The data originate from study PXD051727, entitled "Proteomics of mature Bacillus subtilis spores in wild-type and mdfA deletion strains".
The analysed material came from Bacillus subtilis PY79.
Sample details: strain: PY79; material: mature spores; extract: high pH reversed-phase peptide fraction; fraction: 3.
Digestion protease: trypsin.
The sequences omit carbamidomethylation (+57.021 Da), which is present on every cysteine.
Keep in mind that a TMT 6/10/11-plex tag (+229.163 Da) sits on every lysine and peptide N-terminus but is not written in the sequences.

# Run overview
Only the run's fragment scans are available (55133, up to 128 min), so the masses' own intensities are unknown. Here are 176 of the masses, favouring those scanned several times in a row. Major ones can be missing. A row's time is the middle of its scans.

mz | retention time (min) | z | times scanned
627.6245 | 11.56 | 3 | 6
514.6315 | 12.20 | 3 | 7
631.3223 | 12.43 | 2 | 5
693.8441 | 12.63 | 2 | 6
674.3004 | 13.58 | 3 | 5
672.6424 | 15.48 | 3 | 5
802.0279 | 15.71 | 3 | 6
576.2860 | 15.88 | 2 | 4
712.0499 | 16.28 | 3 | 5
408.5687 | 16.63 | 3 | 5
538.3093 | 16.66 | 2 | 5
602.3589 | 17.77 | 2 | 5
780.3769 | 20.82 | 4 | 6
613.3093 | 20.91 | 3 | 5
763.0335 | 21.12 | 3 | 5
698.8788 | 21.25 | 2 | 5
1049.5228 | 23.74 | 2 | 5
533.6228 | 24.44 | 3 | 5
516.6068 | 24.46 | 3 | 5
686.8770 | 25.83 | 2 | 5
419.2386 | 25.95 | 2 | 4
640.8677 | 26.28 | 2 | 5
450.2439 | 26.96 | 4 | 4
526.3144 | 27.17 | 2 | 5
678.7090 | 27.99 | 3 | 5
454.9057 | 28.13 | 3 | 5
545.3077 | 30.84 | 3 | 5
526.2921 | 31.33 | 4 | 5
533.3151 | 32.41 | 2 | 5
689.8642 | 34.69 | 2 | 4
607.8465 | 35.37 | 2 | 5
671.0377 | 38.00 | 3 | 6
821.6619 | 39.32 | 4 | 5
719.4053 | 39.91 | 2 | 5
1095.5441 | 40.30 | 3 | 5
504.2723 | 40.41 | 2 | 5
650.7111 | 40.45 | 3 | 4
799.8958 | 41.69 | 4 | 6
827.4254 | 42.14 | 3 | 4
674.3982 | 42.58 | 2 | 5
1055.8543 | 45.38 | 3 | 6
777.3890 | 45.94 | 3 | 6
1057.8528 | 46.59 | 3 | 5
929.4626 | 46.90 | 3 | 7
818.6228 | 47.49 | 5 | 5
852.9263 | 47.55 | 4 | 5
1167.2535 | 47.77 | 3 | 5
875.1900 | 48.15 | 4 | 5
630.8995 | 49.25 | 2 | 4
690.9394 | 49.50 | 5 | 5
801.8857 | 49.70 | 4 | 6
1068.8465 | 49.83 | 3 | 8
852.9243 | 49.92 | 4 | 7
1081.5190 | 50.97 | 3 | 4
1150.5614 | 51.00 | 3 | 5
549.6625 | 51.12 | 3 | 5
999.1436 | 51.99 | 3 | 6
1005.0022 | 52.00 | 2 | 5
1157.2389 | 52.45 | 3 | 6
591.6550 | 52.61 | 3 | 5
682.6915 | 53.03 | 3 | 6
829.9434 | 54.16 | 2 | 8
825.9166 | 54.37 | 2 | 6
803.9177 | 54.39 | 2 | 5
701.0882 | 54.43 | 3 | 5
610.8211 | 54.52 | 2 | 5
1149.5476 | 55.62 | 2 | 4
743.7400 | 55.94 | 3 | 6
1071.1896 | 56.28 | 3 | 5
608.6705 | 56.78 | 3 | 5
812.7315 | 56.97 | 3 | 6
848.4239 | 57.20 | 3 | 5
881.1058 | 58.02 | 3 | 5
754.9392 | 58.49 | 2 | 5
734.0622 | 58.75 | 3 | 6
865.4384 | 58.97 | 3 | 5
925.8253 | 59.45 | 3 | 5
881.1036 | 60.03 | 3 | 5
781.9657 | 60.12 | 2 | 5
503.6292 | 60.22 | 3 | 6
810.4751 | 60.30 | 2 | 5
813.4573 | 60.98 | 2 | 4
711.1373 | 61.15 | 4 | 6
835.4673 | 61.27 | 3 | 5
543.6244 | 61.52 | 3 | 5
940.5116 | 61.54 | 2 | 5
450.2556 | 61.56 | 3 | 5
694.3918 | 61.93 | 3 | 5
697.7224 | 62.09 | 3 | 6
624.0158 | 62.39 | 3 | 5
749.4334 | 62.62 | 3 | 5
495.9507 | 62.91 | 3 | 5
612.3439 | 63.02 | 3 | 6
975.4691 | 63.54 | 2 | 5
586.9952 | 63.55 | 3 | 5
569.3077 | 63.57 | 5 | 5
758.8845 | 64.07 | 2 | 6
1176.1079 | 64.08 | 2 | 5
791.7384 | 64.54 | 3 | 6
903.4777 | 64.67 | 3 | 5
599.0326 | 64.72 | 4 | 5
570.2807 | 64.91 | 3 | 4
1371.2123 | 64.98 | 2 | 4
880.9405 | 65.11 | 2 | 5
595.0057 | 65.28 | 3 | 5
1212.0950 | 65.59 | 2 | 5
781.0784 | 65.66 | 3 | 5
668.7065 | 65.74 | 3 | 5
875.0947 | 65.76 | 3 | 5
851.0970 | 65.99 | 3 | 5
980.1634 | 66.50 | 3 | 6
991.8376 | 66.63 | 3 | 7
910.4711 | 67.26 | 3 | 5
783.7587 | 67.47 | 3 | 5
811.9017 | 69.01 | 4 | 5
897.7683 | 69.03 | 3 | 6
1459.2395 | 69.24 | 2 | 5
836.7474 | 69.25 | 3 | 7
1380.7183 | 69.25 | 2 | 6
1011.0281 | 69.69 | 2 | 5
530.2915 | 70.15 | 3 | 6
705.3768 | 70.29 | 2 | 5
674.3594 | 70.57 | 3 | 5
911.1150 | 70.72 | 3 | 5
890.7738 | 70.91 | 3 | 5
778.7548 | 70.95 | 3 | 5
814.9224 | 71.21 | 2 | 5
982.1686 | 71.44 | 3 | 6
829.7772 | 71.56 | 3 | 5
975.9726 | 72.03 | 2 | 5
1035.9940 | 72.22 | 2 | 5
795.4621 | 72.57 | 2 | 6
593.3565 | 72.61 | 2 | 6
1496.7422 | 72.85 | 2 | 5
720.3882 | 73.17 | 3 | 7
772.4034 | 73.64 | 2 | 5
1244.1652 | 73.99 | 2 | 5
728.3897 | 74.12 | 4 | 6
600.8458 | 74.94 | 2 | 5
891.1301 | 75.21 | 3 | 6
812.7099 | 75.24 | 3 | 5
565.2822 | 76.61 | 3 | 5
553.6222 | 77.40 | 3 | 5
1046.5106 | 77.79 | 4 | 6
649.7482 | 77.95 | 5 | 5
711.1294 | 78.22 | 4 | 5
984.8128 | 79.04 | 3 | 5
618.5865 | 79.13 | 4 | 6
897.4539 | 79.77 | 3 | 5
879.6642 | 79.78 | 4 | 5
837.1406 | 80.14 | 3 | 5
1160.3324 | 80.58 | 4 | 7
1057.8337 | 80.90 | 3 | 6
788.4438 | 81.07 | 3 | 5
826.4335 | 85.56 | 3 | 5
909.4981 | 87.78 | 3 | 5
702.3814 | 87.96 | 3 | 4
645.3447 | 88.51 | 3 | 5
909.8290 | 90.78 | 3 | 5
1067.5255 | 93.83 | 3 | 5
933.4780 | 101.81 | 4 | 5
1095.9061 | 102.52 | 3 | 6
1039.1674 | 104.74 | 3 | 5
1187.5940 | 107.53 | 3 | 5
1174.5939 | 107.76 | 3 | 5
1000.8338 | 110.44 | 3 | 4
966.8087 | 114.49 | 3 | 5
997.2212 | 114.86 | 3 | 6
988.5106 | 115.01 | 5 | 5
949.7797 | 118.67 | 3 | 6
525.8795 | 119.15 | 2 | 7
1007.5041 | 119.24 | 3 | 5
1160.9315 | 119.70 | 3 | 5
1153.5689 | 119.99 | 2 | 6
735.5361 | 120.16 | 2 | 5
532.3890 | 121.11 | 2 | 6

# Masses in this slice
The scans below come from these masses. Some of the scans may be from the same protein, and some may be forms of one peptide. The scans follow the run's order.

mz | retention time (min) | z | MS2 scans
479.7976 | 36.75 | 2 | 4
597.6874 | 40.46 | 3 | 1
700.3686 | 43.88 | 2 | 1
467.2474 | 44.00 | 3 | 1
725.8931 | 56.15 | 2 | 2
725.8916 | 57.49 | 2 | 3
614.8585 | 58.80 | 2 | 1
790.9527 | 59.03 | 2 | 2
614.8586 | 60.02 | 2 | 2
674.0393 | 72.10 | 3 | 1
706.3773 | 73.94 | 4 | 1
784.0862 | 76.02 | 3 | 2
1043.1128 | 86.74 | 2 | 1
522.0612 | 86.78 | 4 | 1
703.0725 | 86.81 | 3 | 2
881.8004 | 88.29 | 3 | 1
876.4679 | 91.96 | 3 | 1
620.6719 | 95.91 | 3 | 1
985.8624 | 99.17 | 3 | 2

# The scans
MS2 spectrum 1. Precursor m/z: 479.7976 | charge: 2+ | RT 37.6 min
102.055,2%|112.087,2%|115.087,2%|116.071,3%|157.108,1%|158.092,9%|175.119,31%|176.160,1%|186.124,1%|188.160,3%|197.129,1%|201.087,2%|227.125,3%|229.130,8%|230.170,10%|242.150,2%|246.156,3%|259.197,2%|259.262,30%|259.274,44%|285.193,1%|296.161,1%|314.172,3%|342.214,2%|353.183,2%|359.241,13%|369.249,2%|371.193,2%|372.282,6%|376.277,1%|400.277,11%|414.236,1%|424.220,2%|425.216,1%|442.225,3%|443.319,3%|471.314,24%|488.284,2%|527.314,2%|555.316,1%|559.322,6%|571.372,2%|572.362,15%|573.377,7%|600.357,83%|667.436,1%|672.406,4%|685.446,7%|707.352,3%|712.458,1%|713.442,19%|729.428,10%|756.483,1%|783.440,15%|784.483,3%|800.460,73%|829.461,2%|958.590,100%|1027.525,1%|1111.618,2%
Sequence: GLAEIAR, probability 0.95
Fragment ions:
102.055	immonium E
112.087	immonium R-NH3
157.108	y1-H2O
158.092	y1-NH3
175.119	y1
229.130	y2-NH3
230.170	cleaved tag
246.156	y2
259.197	a1
296.161	int. LAE-H2O
314.172	int. LAE
342.214	y3-NH3
359.241	y3
372.282	a2
400.277	b2
443.319	a3
471.314	b3
488.284	y4
559.322	y5
572.362	a4
600.357	b4
672.406	y6
685.446	a5
713.442	b5
756.483	a6
784.483	b6
958.590	parent

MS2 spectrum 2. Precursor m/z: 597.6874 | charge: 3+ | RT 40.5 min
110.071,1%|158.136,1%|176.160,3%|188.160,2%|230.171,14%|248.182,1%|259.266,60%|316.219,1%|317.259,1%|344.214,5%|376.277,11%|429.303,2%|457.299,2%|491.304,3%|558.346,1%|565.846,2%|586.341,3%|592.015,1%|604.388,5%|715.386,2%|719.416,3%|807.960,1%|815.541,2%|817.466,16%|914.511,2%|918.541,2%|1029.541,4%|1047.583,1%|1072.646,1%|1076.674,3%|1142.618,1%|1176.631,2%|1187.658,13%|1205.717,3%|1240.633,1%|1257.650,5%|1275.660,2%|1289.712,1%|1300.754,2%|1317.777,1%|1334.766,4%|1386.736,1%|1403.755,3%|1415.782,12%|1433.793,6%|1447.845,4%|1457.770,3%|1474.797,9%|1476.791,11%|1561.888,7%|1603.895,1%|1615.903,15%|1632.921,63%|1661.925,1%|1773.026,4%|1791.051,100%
Sequence: NIEEKDIDK, probability 0.99
Fragment ions:
230.171	cleaved tag
316.219	a1
344.214	b1
376.277	y1
429.303	a2
457.299	b2
491.304	y2
558.346	a3
586.341	b3
592.015	parent-NH3+++
604.388	y3
715.386	b4
719.416	y4
1072.646	b5
1076.674	y5
1205.717	y6
1300.754	b7
1334.766	y7
1415.782	b8
1447.845	y8
1791.051	parent

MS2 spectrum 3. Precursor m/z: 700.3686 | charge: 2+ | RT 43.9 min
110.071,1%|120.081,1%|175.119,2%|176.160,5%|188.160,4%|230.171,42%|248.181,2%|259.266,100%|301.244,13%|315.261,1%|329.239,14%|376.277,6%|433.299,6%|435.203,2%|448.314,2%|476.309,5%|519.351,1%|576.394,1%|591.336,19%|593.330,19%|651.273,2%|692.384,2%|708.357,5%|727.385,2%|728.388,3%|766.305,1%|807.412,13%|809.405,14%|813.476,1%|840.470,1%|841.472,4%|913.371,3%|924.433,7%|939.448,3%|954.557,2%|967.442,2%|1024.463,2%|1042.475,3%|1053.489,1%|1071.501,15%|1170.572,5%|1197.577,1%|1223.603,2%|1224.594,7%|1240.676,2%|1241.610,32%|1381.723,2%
Sequence: VFDTDCGK, probability 0.99
Fragment ions:
120.081	immonium F
230.171	cleaved tag
301.244	a1
329.239	b1
376.277	y1
433.299	y2
448.314	a2
476.309	b2
591.336	b3
593.330	y3
692.384	b4
708.357	y4
807.412	b5
809.405	y5
924.433	y6
939.448	a6
967.442	b6
1024.463	b7
1053.489	y7-H2O
1071.501	y7

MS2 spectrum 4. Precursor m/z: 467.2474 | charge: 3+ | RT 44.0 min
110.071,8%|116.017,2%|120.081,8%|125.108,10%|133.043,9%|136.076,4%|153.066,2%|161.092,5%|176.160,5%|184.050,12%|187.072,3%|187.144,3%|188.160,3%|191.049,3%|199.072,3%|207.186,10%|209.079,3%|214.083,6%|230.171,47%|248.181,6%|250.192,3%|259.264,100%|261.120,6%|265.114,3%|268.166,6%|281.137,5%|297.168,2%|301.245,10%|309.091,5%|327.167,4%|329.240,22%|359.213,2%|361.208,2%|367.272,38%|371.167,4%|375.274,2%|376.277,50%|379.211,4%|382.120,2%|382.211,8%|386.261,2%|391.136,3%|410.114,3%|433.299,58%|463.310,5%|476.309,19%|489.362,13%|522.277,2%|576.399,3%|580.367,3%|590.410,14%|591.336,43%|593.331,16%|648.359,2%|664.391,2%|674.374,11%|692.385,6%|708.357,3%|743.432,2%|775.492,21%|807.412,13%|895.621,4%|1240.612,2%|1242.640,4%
The same neutral mass as scan 3, at another charge and at about the same time. The peaks in common include that scan's b2, b3, b4, b5, y1, y2, y3 and y4.
Sequence: VFDTDCGK, probability 0.99
Fragment ions:
120.081	immonium F
133.043	immonium C(cam)
230.171	cleaved tag
297.168	y3++
301.245	a1
329.240	b1
376.277	y1
433.299	y2
476.309	b2
591.336	b3
593.331	y3
664.391	a4
674.374	b4-H2O
692.385	b4
708.357	y4
807.412	b5

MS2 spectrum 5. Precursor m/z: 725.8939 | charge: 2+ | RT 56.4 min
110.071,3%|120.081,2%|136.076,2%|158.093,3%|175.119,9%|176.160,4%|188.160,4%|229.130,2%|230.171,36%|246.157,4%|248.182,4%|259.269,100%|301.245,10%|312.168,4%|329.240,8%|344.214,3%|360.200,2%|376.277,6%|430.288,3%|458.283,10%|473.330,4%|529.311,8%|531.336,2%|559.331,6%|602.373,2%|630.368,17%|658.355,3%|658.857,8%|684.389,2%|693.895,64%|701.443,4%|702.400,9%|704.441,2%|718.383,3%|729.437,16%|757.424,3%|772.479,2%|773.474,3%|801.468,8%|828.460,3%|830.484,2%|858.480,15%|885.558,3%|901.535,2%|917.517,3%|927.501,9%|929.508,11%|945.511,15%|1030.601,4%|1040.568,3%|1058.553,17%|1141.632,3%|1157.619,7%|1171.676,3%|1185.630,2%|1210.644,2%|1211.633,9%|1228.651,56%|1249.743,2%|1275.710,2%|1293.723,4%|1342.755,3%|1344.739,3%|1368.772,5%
Sequence: VETAVESLM[+15.9949]AR, probability 0.99
Fragment ions:
158.093	y1-NH3
175.119	y1
229.130	y2-NH3
230.171	cleaved tag
246.157	y2
301.245	a1
329.240	b1
430.288	a2
458.283	b2
529.311	y5-CH4SO
531.336	a3
559.331	b3
602.373	a4
630.368	b4
658.355	y6-CH4SO
693.895	parent-CH4SO++
701.443	a5
729.437	b5
757.424	y7-CH4SO
828.460	y8-CH4SO
830.484	a6
858.480	b6
917.517	a7
927.501	b7-H2O
929.508	y9-CH4SO
945.511	b7
1058.553	y10-CH4SO
1141.632	b9-CH4SO

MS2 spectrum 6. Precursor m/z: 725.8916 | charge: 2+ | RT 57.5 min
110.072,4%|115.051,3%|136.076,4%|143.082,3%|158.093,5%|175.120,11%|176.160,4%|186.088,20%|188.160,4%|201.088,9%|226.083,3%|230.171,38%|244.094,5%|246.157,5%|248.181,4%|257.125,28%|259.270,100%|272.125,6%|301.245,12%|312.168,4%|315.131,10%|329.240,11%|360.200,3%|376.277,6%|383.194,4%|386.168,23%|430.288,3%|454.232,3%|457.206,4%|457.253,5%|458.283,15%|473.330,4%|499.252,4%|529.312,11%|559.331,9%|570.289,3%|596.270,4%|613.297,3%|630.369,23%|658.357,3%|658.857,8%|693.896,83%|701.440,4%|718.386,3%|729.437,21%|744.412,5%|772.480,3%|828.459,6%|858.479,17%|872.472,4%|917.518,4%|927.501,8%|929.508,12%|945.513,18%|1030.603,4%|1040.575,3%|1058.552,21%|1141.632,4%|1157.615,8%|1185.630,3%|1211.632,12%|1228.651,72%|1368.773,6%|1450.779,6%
Same precursor as scan 5. The peaks in common include scan 5's b2, b3, b4, b5, b6, b7, y1 and y2.
Sequence: VETAVESLM[+15.9949]AR, probability 0.99
Fragment ions:
158.093	y1-NH3
175.120	y1
230.171	cleaved tag
246.157	y2
301.245	a1
329.240	b1
430.288	a2
458.283	b2
529.312	y5-CH4SO
559.331	b3
630.369	b4
658.357	y6-CH4SO
693.896	parent-CH4SO++
701.440	a5
729.437	b5
828.459	y8-CH4SO
858.479	b6
917.518	a7
927.501	b7-H2O
929.508	y9-CH4SO
945.513	b7
1058.552	y10-CH4SO
1141.632	b9-CH4SO
1450.779	parent

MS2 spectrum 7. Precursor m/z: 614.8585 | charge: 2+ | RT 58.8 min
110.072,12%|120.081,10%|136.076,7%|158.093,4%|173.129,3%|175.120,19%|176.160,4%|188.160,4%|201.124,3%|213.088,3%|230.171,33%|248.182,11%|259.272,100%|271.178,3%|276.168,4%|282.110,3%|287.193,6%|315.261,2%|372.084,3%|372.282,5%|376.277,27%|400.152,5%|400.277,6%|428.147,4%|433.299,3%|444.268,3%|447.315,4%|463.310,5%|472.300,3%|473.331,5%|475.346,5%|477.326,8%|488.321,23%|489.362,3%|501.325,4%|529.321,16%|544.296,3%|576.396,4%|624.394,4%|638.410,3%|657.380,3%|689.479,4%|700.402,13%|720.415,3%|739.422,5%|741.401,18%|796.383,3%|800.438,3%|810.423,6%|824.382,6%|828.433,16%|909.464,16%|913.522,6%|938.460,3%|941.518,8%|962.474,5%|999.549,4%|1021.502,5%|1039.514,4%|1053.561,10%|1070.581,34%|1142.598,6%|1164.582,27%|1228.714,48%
Sequence: GIEPDSLLR, probability 0.99
Fragment ions:
158.093	y1-NH3
175.120	y1
230.171	cleaved tag
271.178	y2-NH3
287.193	b1
372.282	a2
400.277	b2
488.321	y4
501.325	a3
529.321	b3
700.402	y6
741.401	b5
800.438	a6
810.423	b6-H2O
828.433	b6
913.522	a7
941.518	b7
1228.714	parent

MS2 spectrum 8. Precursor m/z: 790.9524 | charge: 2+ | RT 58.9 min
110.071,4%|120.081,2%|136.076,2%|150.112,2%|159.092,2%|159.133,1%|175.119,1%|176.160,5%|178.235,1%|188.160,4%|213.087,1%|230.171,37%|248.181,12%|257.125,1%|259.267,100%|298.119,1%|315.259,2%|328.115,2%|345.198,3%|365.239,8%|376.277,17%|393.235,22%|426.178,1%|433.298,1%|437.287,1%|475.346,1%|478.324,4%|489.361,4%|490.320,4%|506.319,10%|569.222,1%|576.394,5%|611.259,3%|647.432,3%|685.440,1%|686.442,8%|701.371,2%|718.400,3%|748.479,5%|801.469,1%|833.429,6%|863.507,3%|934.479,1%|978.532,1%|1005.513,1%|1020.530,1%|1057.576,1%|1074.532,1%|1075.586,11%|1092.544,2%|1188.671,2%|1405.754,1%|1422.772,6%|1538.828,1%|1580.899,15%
Sequence: YLPDDTASIK, probability 0.99
Fragment ions:
136.076	immonium Y
230.171	cleaved tag
328.115	int. PDD
365.239	a1
376.277	y1
393.235	b1
478.324	a2
489.361	y2
506.319	b2
576.394	y3
647.432	y4
718.400	b4
748.479	y5
833.429	b5
863.507	y6
934.479	b6
978.532	y7
1005.513	b7
1057.576	y8-H2O
1074.532	b8-H2O
1075.586	y8
1092.544	b8
1188.671	y9
1580.899	parent

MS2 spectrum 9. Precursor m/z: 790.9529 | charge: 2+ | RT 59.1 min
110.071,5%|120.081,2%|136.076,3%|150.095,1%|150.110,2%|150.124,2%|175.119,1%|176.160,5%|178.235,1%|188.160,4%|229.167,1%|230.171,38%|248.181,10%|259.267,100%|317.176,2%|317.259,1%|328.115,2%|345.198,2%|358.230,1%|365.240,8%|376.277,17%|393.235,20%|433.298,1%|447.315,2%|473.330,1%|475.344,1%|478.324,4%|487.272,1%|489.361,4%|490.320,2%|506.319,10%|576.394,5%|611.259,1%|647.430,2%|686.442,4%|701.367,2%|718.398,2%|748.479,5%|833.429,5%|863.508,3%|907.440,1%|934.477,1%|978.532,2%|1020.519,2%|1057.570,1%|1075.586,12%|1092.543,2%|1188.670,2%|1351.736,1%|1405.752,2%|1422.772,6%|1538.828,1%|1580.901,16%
Same precursor as scan 8 and at about the same time. Recurring here: scan 8's y2, y3, y4, y5, y6, y7, y8 and y9.
Sequence: YLPDDTASIK, probability 0.99
Fragment ions:
136.076	immonium Y
230.171	cleaved tag
328.115	int. PDD
365.240	a1
376.277	y1
393.235	b1
478.324	a2
489.361	y2
506.319	b2
576.394	y3
647.430	y4
718.398	b4
748.479	y5
833.429	b5
863.508	y6
934.477	b6
978.532	y7
1057.570	y8-H2O
1075.586	y8
1092.543	b8
1188.670	y9
1580.901	parent

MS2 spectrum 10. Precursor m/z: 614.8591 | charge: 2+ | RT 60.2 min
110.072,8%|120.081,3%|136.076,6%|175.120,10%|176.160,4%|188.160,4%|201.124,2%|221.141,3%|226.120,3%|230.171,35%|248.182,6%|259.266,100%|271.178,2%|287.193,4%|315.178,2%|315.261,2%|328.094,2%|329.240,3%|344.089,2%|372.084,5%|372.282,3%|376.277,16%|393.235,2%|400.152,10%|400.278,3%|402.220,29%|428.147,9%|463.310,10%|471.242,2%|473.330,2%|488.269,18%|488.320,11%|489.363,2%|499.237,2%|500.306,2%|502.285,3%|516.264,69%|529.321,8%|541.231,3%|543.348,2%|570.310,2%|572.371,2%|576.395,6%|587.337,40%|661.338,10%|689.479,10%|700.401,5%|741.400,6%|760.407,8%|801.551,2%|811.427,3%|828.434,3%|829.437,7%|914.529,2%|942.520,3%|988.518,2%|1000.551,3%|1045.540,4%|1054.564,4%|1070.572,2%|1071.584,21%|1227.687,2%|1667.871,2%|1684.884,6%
Same precursor as scan 7. Recurring here: scan 7's b1, b2, b3, b5, b6, y1, y4 and y6.
Sequence: GIEPDSLLR, probability 0.90
Fragment ions:
175.120	y1
230.171	cleaved tag
271.178	y2-NH3
287.193	b1
372.282	a2
400.278	b2
488.320	y4
529.321	b3
700.401	y6
741.400	b5
811.427	y7-H2O
828.434	b6
829.437	y7
942.520	y8

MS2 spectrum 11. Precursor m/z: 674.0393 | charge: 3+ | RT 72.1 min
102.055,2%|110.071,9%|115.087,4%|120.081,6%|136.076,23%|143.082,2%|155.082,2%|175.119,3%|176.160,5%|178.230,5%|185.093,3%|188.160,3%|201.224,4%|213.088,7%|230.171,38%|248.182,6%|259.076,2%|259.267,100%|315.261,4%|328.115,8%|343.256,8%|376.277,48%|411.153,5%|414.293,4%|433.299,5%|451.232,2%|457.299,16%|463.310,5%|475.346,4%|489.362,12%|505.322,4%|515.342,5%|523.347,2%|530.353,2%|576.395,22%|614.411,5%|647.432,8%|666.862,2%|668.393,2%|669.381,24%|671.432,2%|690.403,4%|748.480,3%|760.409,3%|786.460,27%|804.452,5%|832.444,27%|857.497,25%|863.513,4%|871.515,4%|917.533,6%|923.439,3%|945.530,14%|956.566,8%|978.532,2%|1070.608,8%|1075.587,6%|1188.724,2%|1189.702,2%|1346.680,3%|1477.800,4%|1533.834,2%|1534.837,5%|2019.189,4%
Compared with scan 9, the neutral mass is about 439.20 Da heavier. Shared peaks include that scan's y1, y2, y3, y4, y5, y6, y7 and y8. Moved by the same mass: that scan's b1 to 832.444 (b5 here), b2 to 945.530 (b6 here).
Sequence: INPN[+0.9840]YLPDDTASIK, probability 0.98
Fragment ions:
136.076	immonium Y
230.171	cleaved tag
315.261	a1
328.115	int. PDD
343.256	b1
376.277	y1
457.299	b2
489.362	y2
576.395	y3
647.432	y4
669.381	b4
748.480	y5
804.452	a5
832.444	b5
863.513	y6
917.533	a6
945.530	b6
978.532	y7
1075.587	y8

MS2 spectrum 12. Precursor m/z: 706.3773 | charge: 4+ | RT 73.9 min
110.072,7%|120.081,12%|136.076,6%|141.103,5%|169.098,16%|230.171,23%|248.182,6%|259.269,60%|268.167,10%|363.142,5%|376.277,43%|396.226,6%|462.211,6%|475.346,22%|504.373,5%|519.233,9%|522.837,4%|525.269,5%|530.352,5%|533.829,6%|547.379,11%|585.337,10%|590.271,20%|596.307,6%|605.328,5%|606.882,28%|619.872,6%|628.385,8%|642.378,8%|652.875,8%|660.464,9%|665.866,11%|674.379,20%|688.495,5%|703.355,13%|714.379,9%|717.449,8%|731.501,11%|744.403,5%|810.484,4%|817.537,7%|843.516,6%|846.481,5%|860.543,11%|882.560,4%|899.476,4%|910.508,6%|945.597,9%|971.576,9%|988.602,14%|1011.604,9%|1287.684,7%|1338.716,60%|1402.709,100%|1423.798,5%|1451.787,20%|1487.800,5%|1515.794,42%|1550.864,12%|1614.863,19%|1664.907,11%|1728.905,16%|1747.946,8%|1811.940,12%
Sequence: GKTHEM[+15.9949]EDLVNTFENQVK, probability 0.99
Fragment ions:
110.072	immonium H
120.081	immonium F
230.171	cleaved tag
376.277	y1
475.346	y2
717.449	y4
882.560	b4
1011.604	b5
1287.684	b7
1338.716	b8-CH4SO
1402.709	b8
1451.787	b9-CH4SO
1487.800	a9
1515.794	b9
1550.864	b10-CH4SO
1614.863	b10
1664.907	b11-CH4SO
1728.905	b11

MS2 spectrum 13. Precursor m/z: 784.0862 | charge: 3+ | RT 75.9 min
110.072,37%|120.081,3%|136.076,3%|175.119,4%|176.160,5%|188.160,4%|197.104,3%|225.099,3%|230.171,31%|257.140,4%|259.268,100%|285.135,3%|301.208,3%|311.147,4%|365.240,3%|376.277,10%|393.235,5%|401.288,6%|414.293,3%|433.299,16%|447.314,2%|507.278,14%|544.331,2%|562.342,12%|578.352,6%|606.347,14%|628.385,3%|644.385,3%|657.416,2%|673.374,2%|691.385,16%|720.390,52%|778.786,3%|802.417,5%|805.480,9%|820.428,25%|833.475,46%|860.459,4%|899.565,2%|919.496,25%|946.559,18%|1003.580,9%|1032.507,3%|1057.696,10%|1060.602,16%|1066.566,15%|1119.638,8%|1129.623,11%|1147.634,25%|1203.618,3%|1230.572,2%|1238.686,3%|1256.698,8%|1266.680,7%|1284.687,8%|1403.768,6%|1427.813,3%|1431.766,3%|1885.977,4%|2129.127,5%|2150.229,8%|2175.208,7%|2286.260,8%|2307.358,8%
Sequence: YNVNIIGGSHFVEEEGK, probability 0.99
Fragment ions:
110.072	immonium H
120.081	immonium F
136.076	immonium Y
197.104	int. SH-CO
225.099	int. SH
230.171	cleaved tag
257.140	int. HF-CO
285.135	int. HF
365.240	a1
376.277	y1
393.235	b1
433.299	y2
507.278	b2
544.331	y3-H2O
562.342	y3
578.352	a3
606.347	b3
673.374	y4-H2O
691.385	y4
720.390	b4
802.417	y5-H2O
805.480	a5
820.428	y5
833.475	b5
919.496	y6
946.559	b6
1003.580	b7
1060.602	b8
1066.566	y7
1119.638	a9
1129.623	b9-H2O
1147.634	b9
1203.618	y8
1256.698	a10
1266.680	b10-H2O
1284.687	b10
1403.768	a11
1431.766	b11
Probable co-eluting peptide: ALTETDGDM[+15.9949]DKAIDLLR [z=3] - y1 175.119, y3 401.288, b2 414.293, b4 644.385, b6 860.459, b8 1032.507, y7 1057.696

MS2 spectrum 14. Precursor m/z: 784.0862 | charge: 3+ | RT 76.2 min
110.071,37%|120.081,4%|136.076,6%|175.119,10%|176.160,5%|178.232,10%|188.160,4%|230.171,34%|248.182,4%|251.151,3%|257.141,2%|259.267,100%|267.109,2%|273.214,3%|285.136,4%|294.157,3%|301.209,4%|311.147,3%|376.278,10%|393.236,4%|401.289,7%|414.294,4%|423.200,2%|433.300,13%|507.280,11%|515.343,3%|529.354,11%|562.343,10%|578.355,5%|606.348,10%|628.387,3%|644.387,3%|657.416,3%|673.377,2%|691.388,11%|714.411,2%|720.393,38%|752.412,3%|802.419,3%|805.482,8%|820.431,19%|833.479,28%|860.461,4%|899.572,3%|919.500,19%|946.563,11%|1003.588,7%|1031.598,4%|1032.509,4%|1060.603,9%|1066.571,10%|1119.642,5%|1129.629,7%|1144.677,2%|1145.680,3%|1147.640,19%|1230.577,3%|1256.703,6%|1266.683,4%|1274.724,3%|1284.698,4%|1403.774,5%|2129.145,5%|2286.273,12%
The same precursor as scan 13 and at about the same time. The peaks in common include that scan's b10, y1, y2, y3, y4, y5, y6 and y7.
Sequence: YNVNIIGGSHFVEEEGK, probability 0.99
Fragment ions:
110.071	immonium H
120.081	immonium F
136.076	immonium Y
230.171	cleaved tag
257.141	int. HF-CO
285.136	int. HF
376.278	y1
393.236	b1
433.300	y2
507.280	b2
562.343	y3
578.355	a3
606.348	b3
673.377	y4-H2O
691.388	y4
720.393	b4
802.419	y5-H2O
805.482	a5
820.431	y5
833.479	b5
919.500	y6
946.563	b6
1003.588	b7
1060.603	b8
1066.571	y7
1119.642	a9
1129.629	b9-H2O
1147.640	b9
1256.703	a10
1266.683	b10-H2O
1284.698	b10
Probable co-eluting peptide: ALTETDGDM[+15.9949]DKAIDLLR [z=3] - y1 175.119, y3 401.289, b2 414.294, b3 515.343, b4 644.387, b6 860.461, b8 1032.509

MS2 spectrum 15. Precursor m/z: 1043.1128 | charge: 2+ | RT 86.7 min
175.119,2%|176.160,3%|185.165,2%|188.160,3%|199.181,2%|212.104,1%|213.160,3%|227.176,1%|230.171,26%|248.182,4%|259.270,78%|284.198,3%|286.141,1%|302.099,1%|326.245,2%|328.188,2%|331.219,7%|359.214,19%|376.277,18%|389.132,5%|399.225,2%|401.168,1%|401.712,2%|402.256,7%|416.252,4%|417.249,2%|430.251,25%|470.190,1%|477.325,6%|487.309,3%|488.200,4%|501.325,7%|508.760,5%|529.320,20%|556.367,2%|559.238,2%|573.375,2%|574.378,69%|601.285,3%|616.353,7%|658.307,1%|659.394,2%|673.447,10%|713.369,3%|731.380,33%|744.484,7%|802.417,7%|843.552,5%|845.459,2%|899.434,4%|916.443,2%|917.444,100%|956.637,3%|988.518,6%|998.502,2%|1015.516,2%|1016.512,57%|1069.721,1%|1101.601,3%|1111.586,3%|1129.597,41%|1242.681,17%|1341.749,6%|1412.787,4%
Sequence: EAVSDADVIIVAVPTK, probability 0.99
Fragment ions:
185.165	int. VI-CO
199.181	int. II-CO
213.160	int. VI
227.176	int. II
230.171	cleaved tag
284.198	int. IVA
286.141	int. ADV
302.099	int. DAD
326.245	int. VII
328.188	int. DVI
331.219	a1
359.214	b1
376.277	y1
389.132	int. SDAD
399.225	int. ADVI
401.168	int. DADV
402.256	a2
430.251	b2
477.325	y2
501.325	a3
529.320	b3
556.367	y3-H2O
574.378	y3
616.353	b4
673.447	y4
713.369	b5-H2O
731.380	b5
744.484	y5
802.417	b6
843.552	y6
899.434	b7-H2O
917.444	b7
956.637	y7
988.518	a8
998.502	b8-H2O
1016.512	b8
1069.721	y8
1101.601	a9
1111.586	b9-H2O
1129.597	b9
1242.681	b10
1341.749	b11
1412.787	b12

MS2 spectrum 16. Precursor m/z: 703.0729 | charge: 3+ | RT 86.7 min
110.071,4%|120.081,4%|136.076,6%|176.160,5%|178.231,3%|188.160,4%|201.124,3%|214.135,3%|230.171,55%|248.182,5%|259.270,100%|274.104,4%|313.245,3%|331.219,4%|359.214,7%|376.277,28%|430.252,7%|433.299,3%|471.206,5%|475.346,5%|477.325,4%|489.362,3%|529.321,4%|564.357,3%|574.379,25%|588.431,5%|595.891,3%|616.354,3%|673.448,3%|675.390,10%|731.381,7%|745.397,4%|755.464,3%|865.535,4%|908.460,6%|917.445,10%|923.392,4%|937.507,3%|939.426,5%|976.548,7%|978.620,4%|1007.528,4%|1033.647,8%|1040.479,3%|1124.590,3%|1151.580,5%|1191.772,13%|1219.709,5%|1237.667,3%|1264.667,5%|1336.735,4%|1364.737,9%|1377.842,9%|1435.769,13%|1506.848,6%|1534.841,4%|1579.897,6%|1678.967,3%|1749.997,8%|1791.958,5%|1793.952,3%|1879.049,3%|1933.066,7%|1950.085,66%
Relative to scan 15, this peptide measures about 21.99 Da heavier. Shared peaks include that scan's b2, b3, b4, b5, y1, y2, y3 and y4. Shifted by that mass: that scan's b7 to 939.426, b9 to 1151.580, b10 to 1264.667.
Sequence: EAVSDADVIIVAVPTK with a sodium ion in place of a proton (+21.982 Da) (unlocalised), probability 0.90
Fragment ions:
230.171	cleaved tag
331.219	a1
359.214	b1
376.277	y1
430.252	b2
477.325	y2
529.321	b3
574.379	y3
616.354	b4
673.448	y4
731.381	b5
939.426	b7
1151.580	b9
1264.667	b10

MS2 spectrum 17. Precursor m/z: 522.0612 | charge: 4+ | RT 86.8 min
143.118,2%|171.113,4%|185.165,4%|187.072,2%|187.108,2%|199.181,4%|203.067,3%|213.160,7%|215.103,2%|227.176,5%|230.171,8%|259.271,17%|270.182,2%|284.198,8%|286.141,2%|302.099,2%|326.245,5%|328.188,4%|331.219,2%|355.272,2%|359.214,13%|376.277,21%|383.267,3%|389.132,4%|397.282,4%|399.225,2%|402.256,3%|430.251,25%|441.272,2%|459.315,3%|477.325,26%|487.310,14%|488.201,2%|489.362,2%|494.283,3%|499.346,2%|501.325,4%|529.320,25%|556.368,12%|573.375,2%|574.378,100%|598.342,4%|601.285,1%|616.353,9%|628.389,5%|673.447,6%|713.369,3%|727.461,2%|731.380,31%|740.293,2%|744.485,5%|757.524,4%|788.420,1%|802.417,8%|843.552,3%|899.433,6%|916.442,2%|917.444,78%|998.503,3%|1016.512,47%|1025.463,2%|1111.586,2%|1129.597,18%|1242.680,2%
The same neutral mass as scan 15, at another charge and at about the same time. Recurring here: that scan's b9, b10, y1, y2, y3, y4, y5 and y6.
Sequence: EAVSDADVIIVAVPTK, probability 0.99
Fragment ions:
143.118	int. AV-CO
171.113	int. AV
185.165	int. VI-CO
187.072	int. DA
187.108	int. VS
199.181	int. II-CO
203.067	int. SD
213.160	int. VI
215.103	int. DV
227.176	int. II
230.171	cleaved tag
270.182	int. VAV
284.198	int. IVA
286.141	int. ADV
302.099	int. DAD
326.245	int. VII
328.188	int. DVI
331.219	a1
359.214	b1
376.277	y1
383.267	int. IVAV
389.132	int. SDAD
397.282	int. IIVA
399.225	int. ADVI
402.256	a2
430.251	b2
441.272	int. DVII
459.315	y2-H2O
477.325	y2
501.325	a3
529.320	b3
556.368	y3-H2O
574.378	y3
598.342	b4-H2O
616.353	b4
673.447	y4
713.369	b5-H2O
727.461	y5-NH3
731.380	b5
744.485	y5
802.417	b6
843.552	y6
899.433	b7-H2O
917.444	b7
998.503	b8-H2O
1016.512	b8
1111.586	b9-H2O
1129.597	b9
1242.680	b10

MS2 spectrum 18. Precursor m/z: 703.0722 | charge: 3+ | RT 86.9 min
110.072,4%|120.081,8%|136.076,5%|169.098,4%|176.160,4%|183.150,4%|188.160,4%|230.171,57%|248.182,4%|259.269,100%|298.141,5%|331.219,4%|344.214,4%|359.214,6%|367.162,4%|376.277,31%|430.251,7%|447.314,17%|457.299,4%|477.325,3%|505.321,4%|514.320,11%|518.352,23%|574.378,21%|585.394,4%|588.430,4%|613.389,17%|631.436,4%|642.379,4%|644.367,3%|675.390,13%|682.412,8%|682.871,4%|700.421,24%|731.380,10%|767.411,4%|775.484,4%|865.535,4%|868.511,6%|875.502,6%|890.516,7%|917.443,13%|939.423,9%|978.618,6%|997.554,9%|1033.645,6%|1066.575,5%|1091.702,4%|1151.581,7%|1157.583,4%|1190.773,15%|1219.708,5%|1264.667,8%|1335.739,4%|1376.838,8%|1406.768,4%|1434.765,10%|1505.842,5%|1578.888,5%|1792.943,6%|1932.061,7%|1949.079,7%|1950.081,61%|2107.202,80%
Same neutral mass and time as scan 16, whose b2, b5, b7, b9, b10, y2 and y3 are here too. So it is probably the same peptide, although on its own this scan gives no match.
Sequence: unknown

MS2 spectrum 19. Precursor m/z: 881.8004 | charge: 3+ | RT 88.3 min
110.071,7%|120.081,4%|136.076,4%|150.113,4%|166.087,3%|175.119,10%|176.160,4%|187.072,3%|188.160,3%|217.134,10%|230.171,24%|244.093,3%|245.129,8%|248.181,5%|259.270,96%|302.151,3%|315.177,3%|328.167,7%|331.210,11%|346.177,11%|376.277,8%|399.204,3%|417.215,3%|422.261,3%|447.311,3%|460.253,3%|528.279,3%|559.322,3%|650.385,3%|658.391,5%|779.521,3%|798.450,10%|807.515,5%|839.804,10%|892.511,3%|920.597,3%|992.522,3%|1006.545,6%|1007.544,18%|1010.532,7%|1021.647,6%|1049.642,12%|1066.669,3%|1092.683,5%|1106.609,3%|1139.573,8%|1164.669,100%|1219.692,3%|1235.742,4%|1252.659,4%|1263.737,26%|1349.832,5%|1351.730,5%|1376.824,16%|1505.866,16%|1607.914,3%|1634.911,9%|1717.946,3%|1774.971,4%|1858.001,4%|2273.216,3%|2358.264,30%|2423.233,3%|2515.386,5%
Sequence: GYKLEDVLEEM[+15.9949]GM[+15.9949]VVEGVR, probability 0.99
Fragment ions:
136.076	immonium Y
175.119	y1
230.171	cleaved tag
331.210	y3
422.261	a2
460.253	y4
559.322	y5
658.391	y6
779.521	a3
798.450	y8-CH4SO
807.515	b3
920.597	b4
1021.647	a5
1049.642	b5
1164.669	b6
1235.742	a7
1263.737	b7
1376.824	b8
1505.866	b9
1634.911	b10
1717.946	b11-CH4SO
1774.971	b12-CH4SO

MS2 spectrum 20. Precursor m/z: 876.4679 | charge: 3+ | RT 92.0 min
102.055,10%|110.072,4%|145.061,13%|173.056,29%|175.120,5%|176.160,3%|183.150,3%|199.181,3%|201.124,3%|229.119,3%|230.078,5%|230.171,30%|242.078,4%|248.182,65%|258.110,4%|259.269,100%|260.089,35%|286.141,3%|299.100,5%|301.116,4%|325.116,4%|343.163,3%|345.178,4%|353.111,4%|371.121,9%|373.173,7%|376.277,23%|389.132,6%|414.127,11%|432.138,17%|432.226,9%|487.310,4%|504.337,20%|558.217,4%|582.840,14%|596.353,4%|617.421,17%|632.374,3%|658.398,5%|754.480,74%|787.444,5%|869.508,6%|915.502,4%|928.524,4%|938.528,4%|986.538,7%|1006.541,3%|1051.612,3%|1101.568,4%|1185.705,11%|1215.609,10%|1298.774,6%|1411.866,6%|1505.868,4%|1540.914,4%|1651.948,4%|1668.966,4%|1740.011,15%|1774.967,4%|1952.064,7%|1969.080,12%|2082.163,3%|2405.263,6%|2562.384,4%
Compared with scan 19, the neutral mass is about 16.00 Da lighter. Recurring here: that scan's b9, y1 and y6.
Sequence: GYKLEDVLEEM[+15.9949]GMVVEGVR, probability 0.70; alternatively GYKLEDVLEEMGM[+15.9949]VVEGVR, probability 0.20
The doubt is over which residue is modified.
Fragment ions (best match):
102.055	immonium E
175.120	y1
230.171	cleaved tag
582.840	b6++
632.374	b7++
658.398	y6
1505.868	b9
1774.967	b12-CH4SO

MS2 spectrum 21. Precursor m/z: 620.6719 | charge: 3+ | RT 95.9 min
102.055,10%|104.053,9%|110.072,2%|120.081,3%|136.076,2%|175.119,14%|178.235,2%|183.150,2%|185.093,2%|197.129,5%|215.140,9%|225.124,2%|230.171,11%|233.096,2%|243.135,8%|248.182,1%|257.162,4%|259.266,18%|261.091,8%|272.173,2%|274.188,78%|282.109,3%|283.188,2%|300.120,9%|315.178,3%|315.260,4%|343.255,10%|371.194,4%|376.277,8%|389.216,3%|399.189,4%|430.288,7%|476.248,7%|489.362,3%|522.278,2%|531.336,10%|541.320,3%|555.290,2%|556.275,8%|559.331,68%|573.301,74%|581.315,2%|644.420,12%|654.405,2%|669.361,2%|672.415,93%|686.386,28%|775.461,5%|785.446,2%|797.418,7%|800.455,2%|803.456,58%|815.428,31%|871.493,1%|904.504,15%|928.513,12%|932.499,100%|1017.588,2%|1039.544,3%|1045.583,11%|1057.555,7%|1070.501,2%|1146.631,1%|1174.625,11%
Sequence: ISEIMEIELPSDVR, probability 0.99
Fragment ions:
102.055	immonium E
104.053	immonium M
175.119	y1
185.093	int. PS
215.140	int. EI-CO
225.124	int. EI-H2O
230.171	cleaved tag
233.096	int. ME-CO
243.135	int. EI
257.162	y2-NH3
261.091	int. ME
274.188	y2
282.109	int. PSD-H2O
300.120	int. PSD
315.260	a1
343.255	b1
389.216	y3
399.189	int. PSDV
430.288	b2
476.248	y4
531.336	a3
541.320	b3-H2O
555.290	y5-H2O
556.275	y5-NH3
559.331	b3
573.301	y5
644.420	a4
654.405	b4-H2O
669.361	y6-NH3
672.415	b4
686.386	y6
775.461	a5
785.446	b5-H2O
797.418	y7-H2O
803.456	b5
815.428	y7
904.504	a6
928.513	y8
932.499	b6
1017.588	a7
1039.544	y9-H2O
1045.583	b7
1057.555	y9
1146.631	a8
1174.625	b8

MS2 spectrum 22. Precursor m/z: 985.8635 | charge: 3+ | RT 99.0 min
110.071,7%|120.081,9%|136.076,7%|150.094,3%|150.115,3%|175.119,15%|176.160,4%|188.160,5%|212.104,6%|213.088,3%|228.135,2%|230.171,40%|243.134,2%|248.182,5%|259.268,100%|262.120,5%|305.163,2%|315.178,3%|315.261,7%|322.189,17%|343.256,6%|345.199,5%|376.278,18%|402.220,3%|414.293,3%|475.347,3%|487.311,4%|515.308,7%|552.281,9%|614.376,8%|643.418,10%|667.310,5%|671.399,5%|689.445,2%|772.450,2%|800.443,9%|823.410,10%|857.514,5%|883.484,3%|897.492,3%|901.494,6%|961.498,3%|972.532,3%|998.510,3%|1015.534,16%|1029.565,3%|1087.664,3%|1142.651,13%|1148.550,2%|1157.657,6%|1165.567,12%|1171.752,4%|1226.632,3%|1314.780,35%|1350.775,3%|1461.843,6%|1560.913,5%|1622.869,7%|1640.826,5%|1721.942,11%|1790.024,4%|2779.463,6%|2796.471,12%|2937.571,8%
Sequence: DGIVGETNPNIEM[+15.9949]VVIGDVDLEILR, probability 0.90
Fragment ions:
175.119	y1
230.171	cleaved tag
345.199	b1
402.220	b2
487.311	a3
515.308	b3
614.376	b4
643.418	y5
671.399	b5
772.450	a6
800.443	b6
857.514	y7
883.484	b7-H2O
901.494	b7
972.532	y8
998.510	b8-NH3
1015.534	b8
1029.565	y9
1142.651	y10
1226.632	b10

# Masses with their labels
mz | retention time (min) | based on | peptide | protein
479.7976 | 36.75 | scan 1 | GLAEIAR | gpsA (or a close relative)
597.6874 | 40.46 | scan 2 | NIEEKDIDK | yhcX
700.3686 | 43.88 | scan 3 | VFDTDCGK | yhcX
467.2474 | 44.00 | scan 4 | VFDTDCGK | yhcX
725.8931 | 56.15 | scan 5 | VETAVESLM[+15.9949]AR | gpsA
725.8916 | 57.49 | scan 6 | VETAVESLM[+15.9949]AR | gpsA
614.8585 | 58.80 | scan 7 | GIEPDSLLR | gpsA
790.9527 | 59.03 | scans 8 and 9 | YLPDDTASIK | yhcX
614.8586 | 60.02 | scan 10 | GIEPDSLLR | gpsA
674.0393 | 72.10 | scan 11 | INPN[+0.9840]YLPDDTASIK | yhcX
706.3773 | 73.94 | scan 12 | GKTHEM[+15.9949]EDLVNTFENQVK | gpsA
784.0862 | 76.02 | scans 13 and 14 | YNVNIIGGSHFVEEEGK | yhcX
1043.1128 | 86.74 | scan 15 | EAVSDADVIIVAVPTK | gpsA
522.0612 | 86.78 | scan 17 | EAVSDADVIIVAVPTK | gpsA
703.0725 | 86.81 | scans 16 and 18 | EAVSDADVIIVAVPTK with a sodium ion in place of a proton (+21.982 Da); the site is not settled | gpsA
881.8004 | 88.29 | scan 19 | GYKLEDVLEEM[+15.9949]GM[+15.9949]VVEGVR | gpsA
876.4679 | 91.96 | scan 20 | GYKLEDVLEEM[+15.9949]GMVVEGVR (site uncertain) | gpsA
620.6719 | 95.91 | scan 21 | ISEIMEIELPSDVR | gpsA
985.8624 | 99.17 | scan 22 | DGIVGETNPNIEM[+15.9949]VVIGDVDLEILR | yhcX

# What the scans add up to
- Scans 1, 5, 6, 7, 10, 12, 15, 16, 17, 19, 20 and 21: 7 peptides of Glycerol-3-phosphate dehydrogenase [NAD(P)+] (gpsA, P46919). These scans cover residues 67-82, 107-129, 219-225, 267-285 and 317-345 of its 345 residues. 1 of the peptides could also come from a close relative.
- Scans 2, 3, 4, 8, 9, 11, 13, 14 and 22: 6 peptides of Probable hydrolase YhcX (yhcX, P54608). These scans cover residues 18-26, 189-202, 310-326, 366-373 and 464-488 of its 513 residues.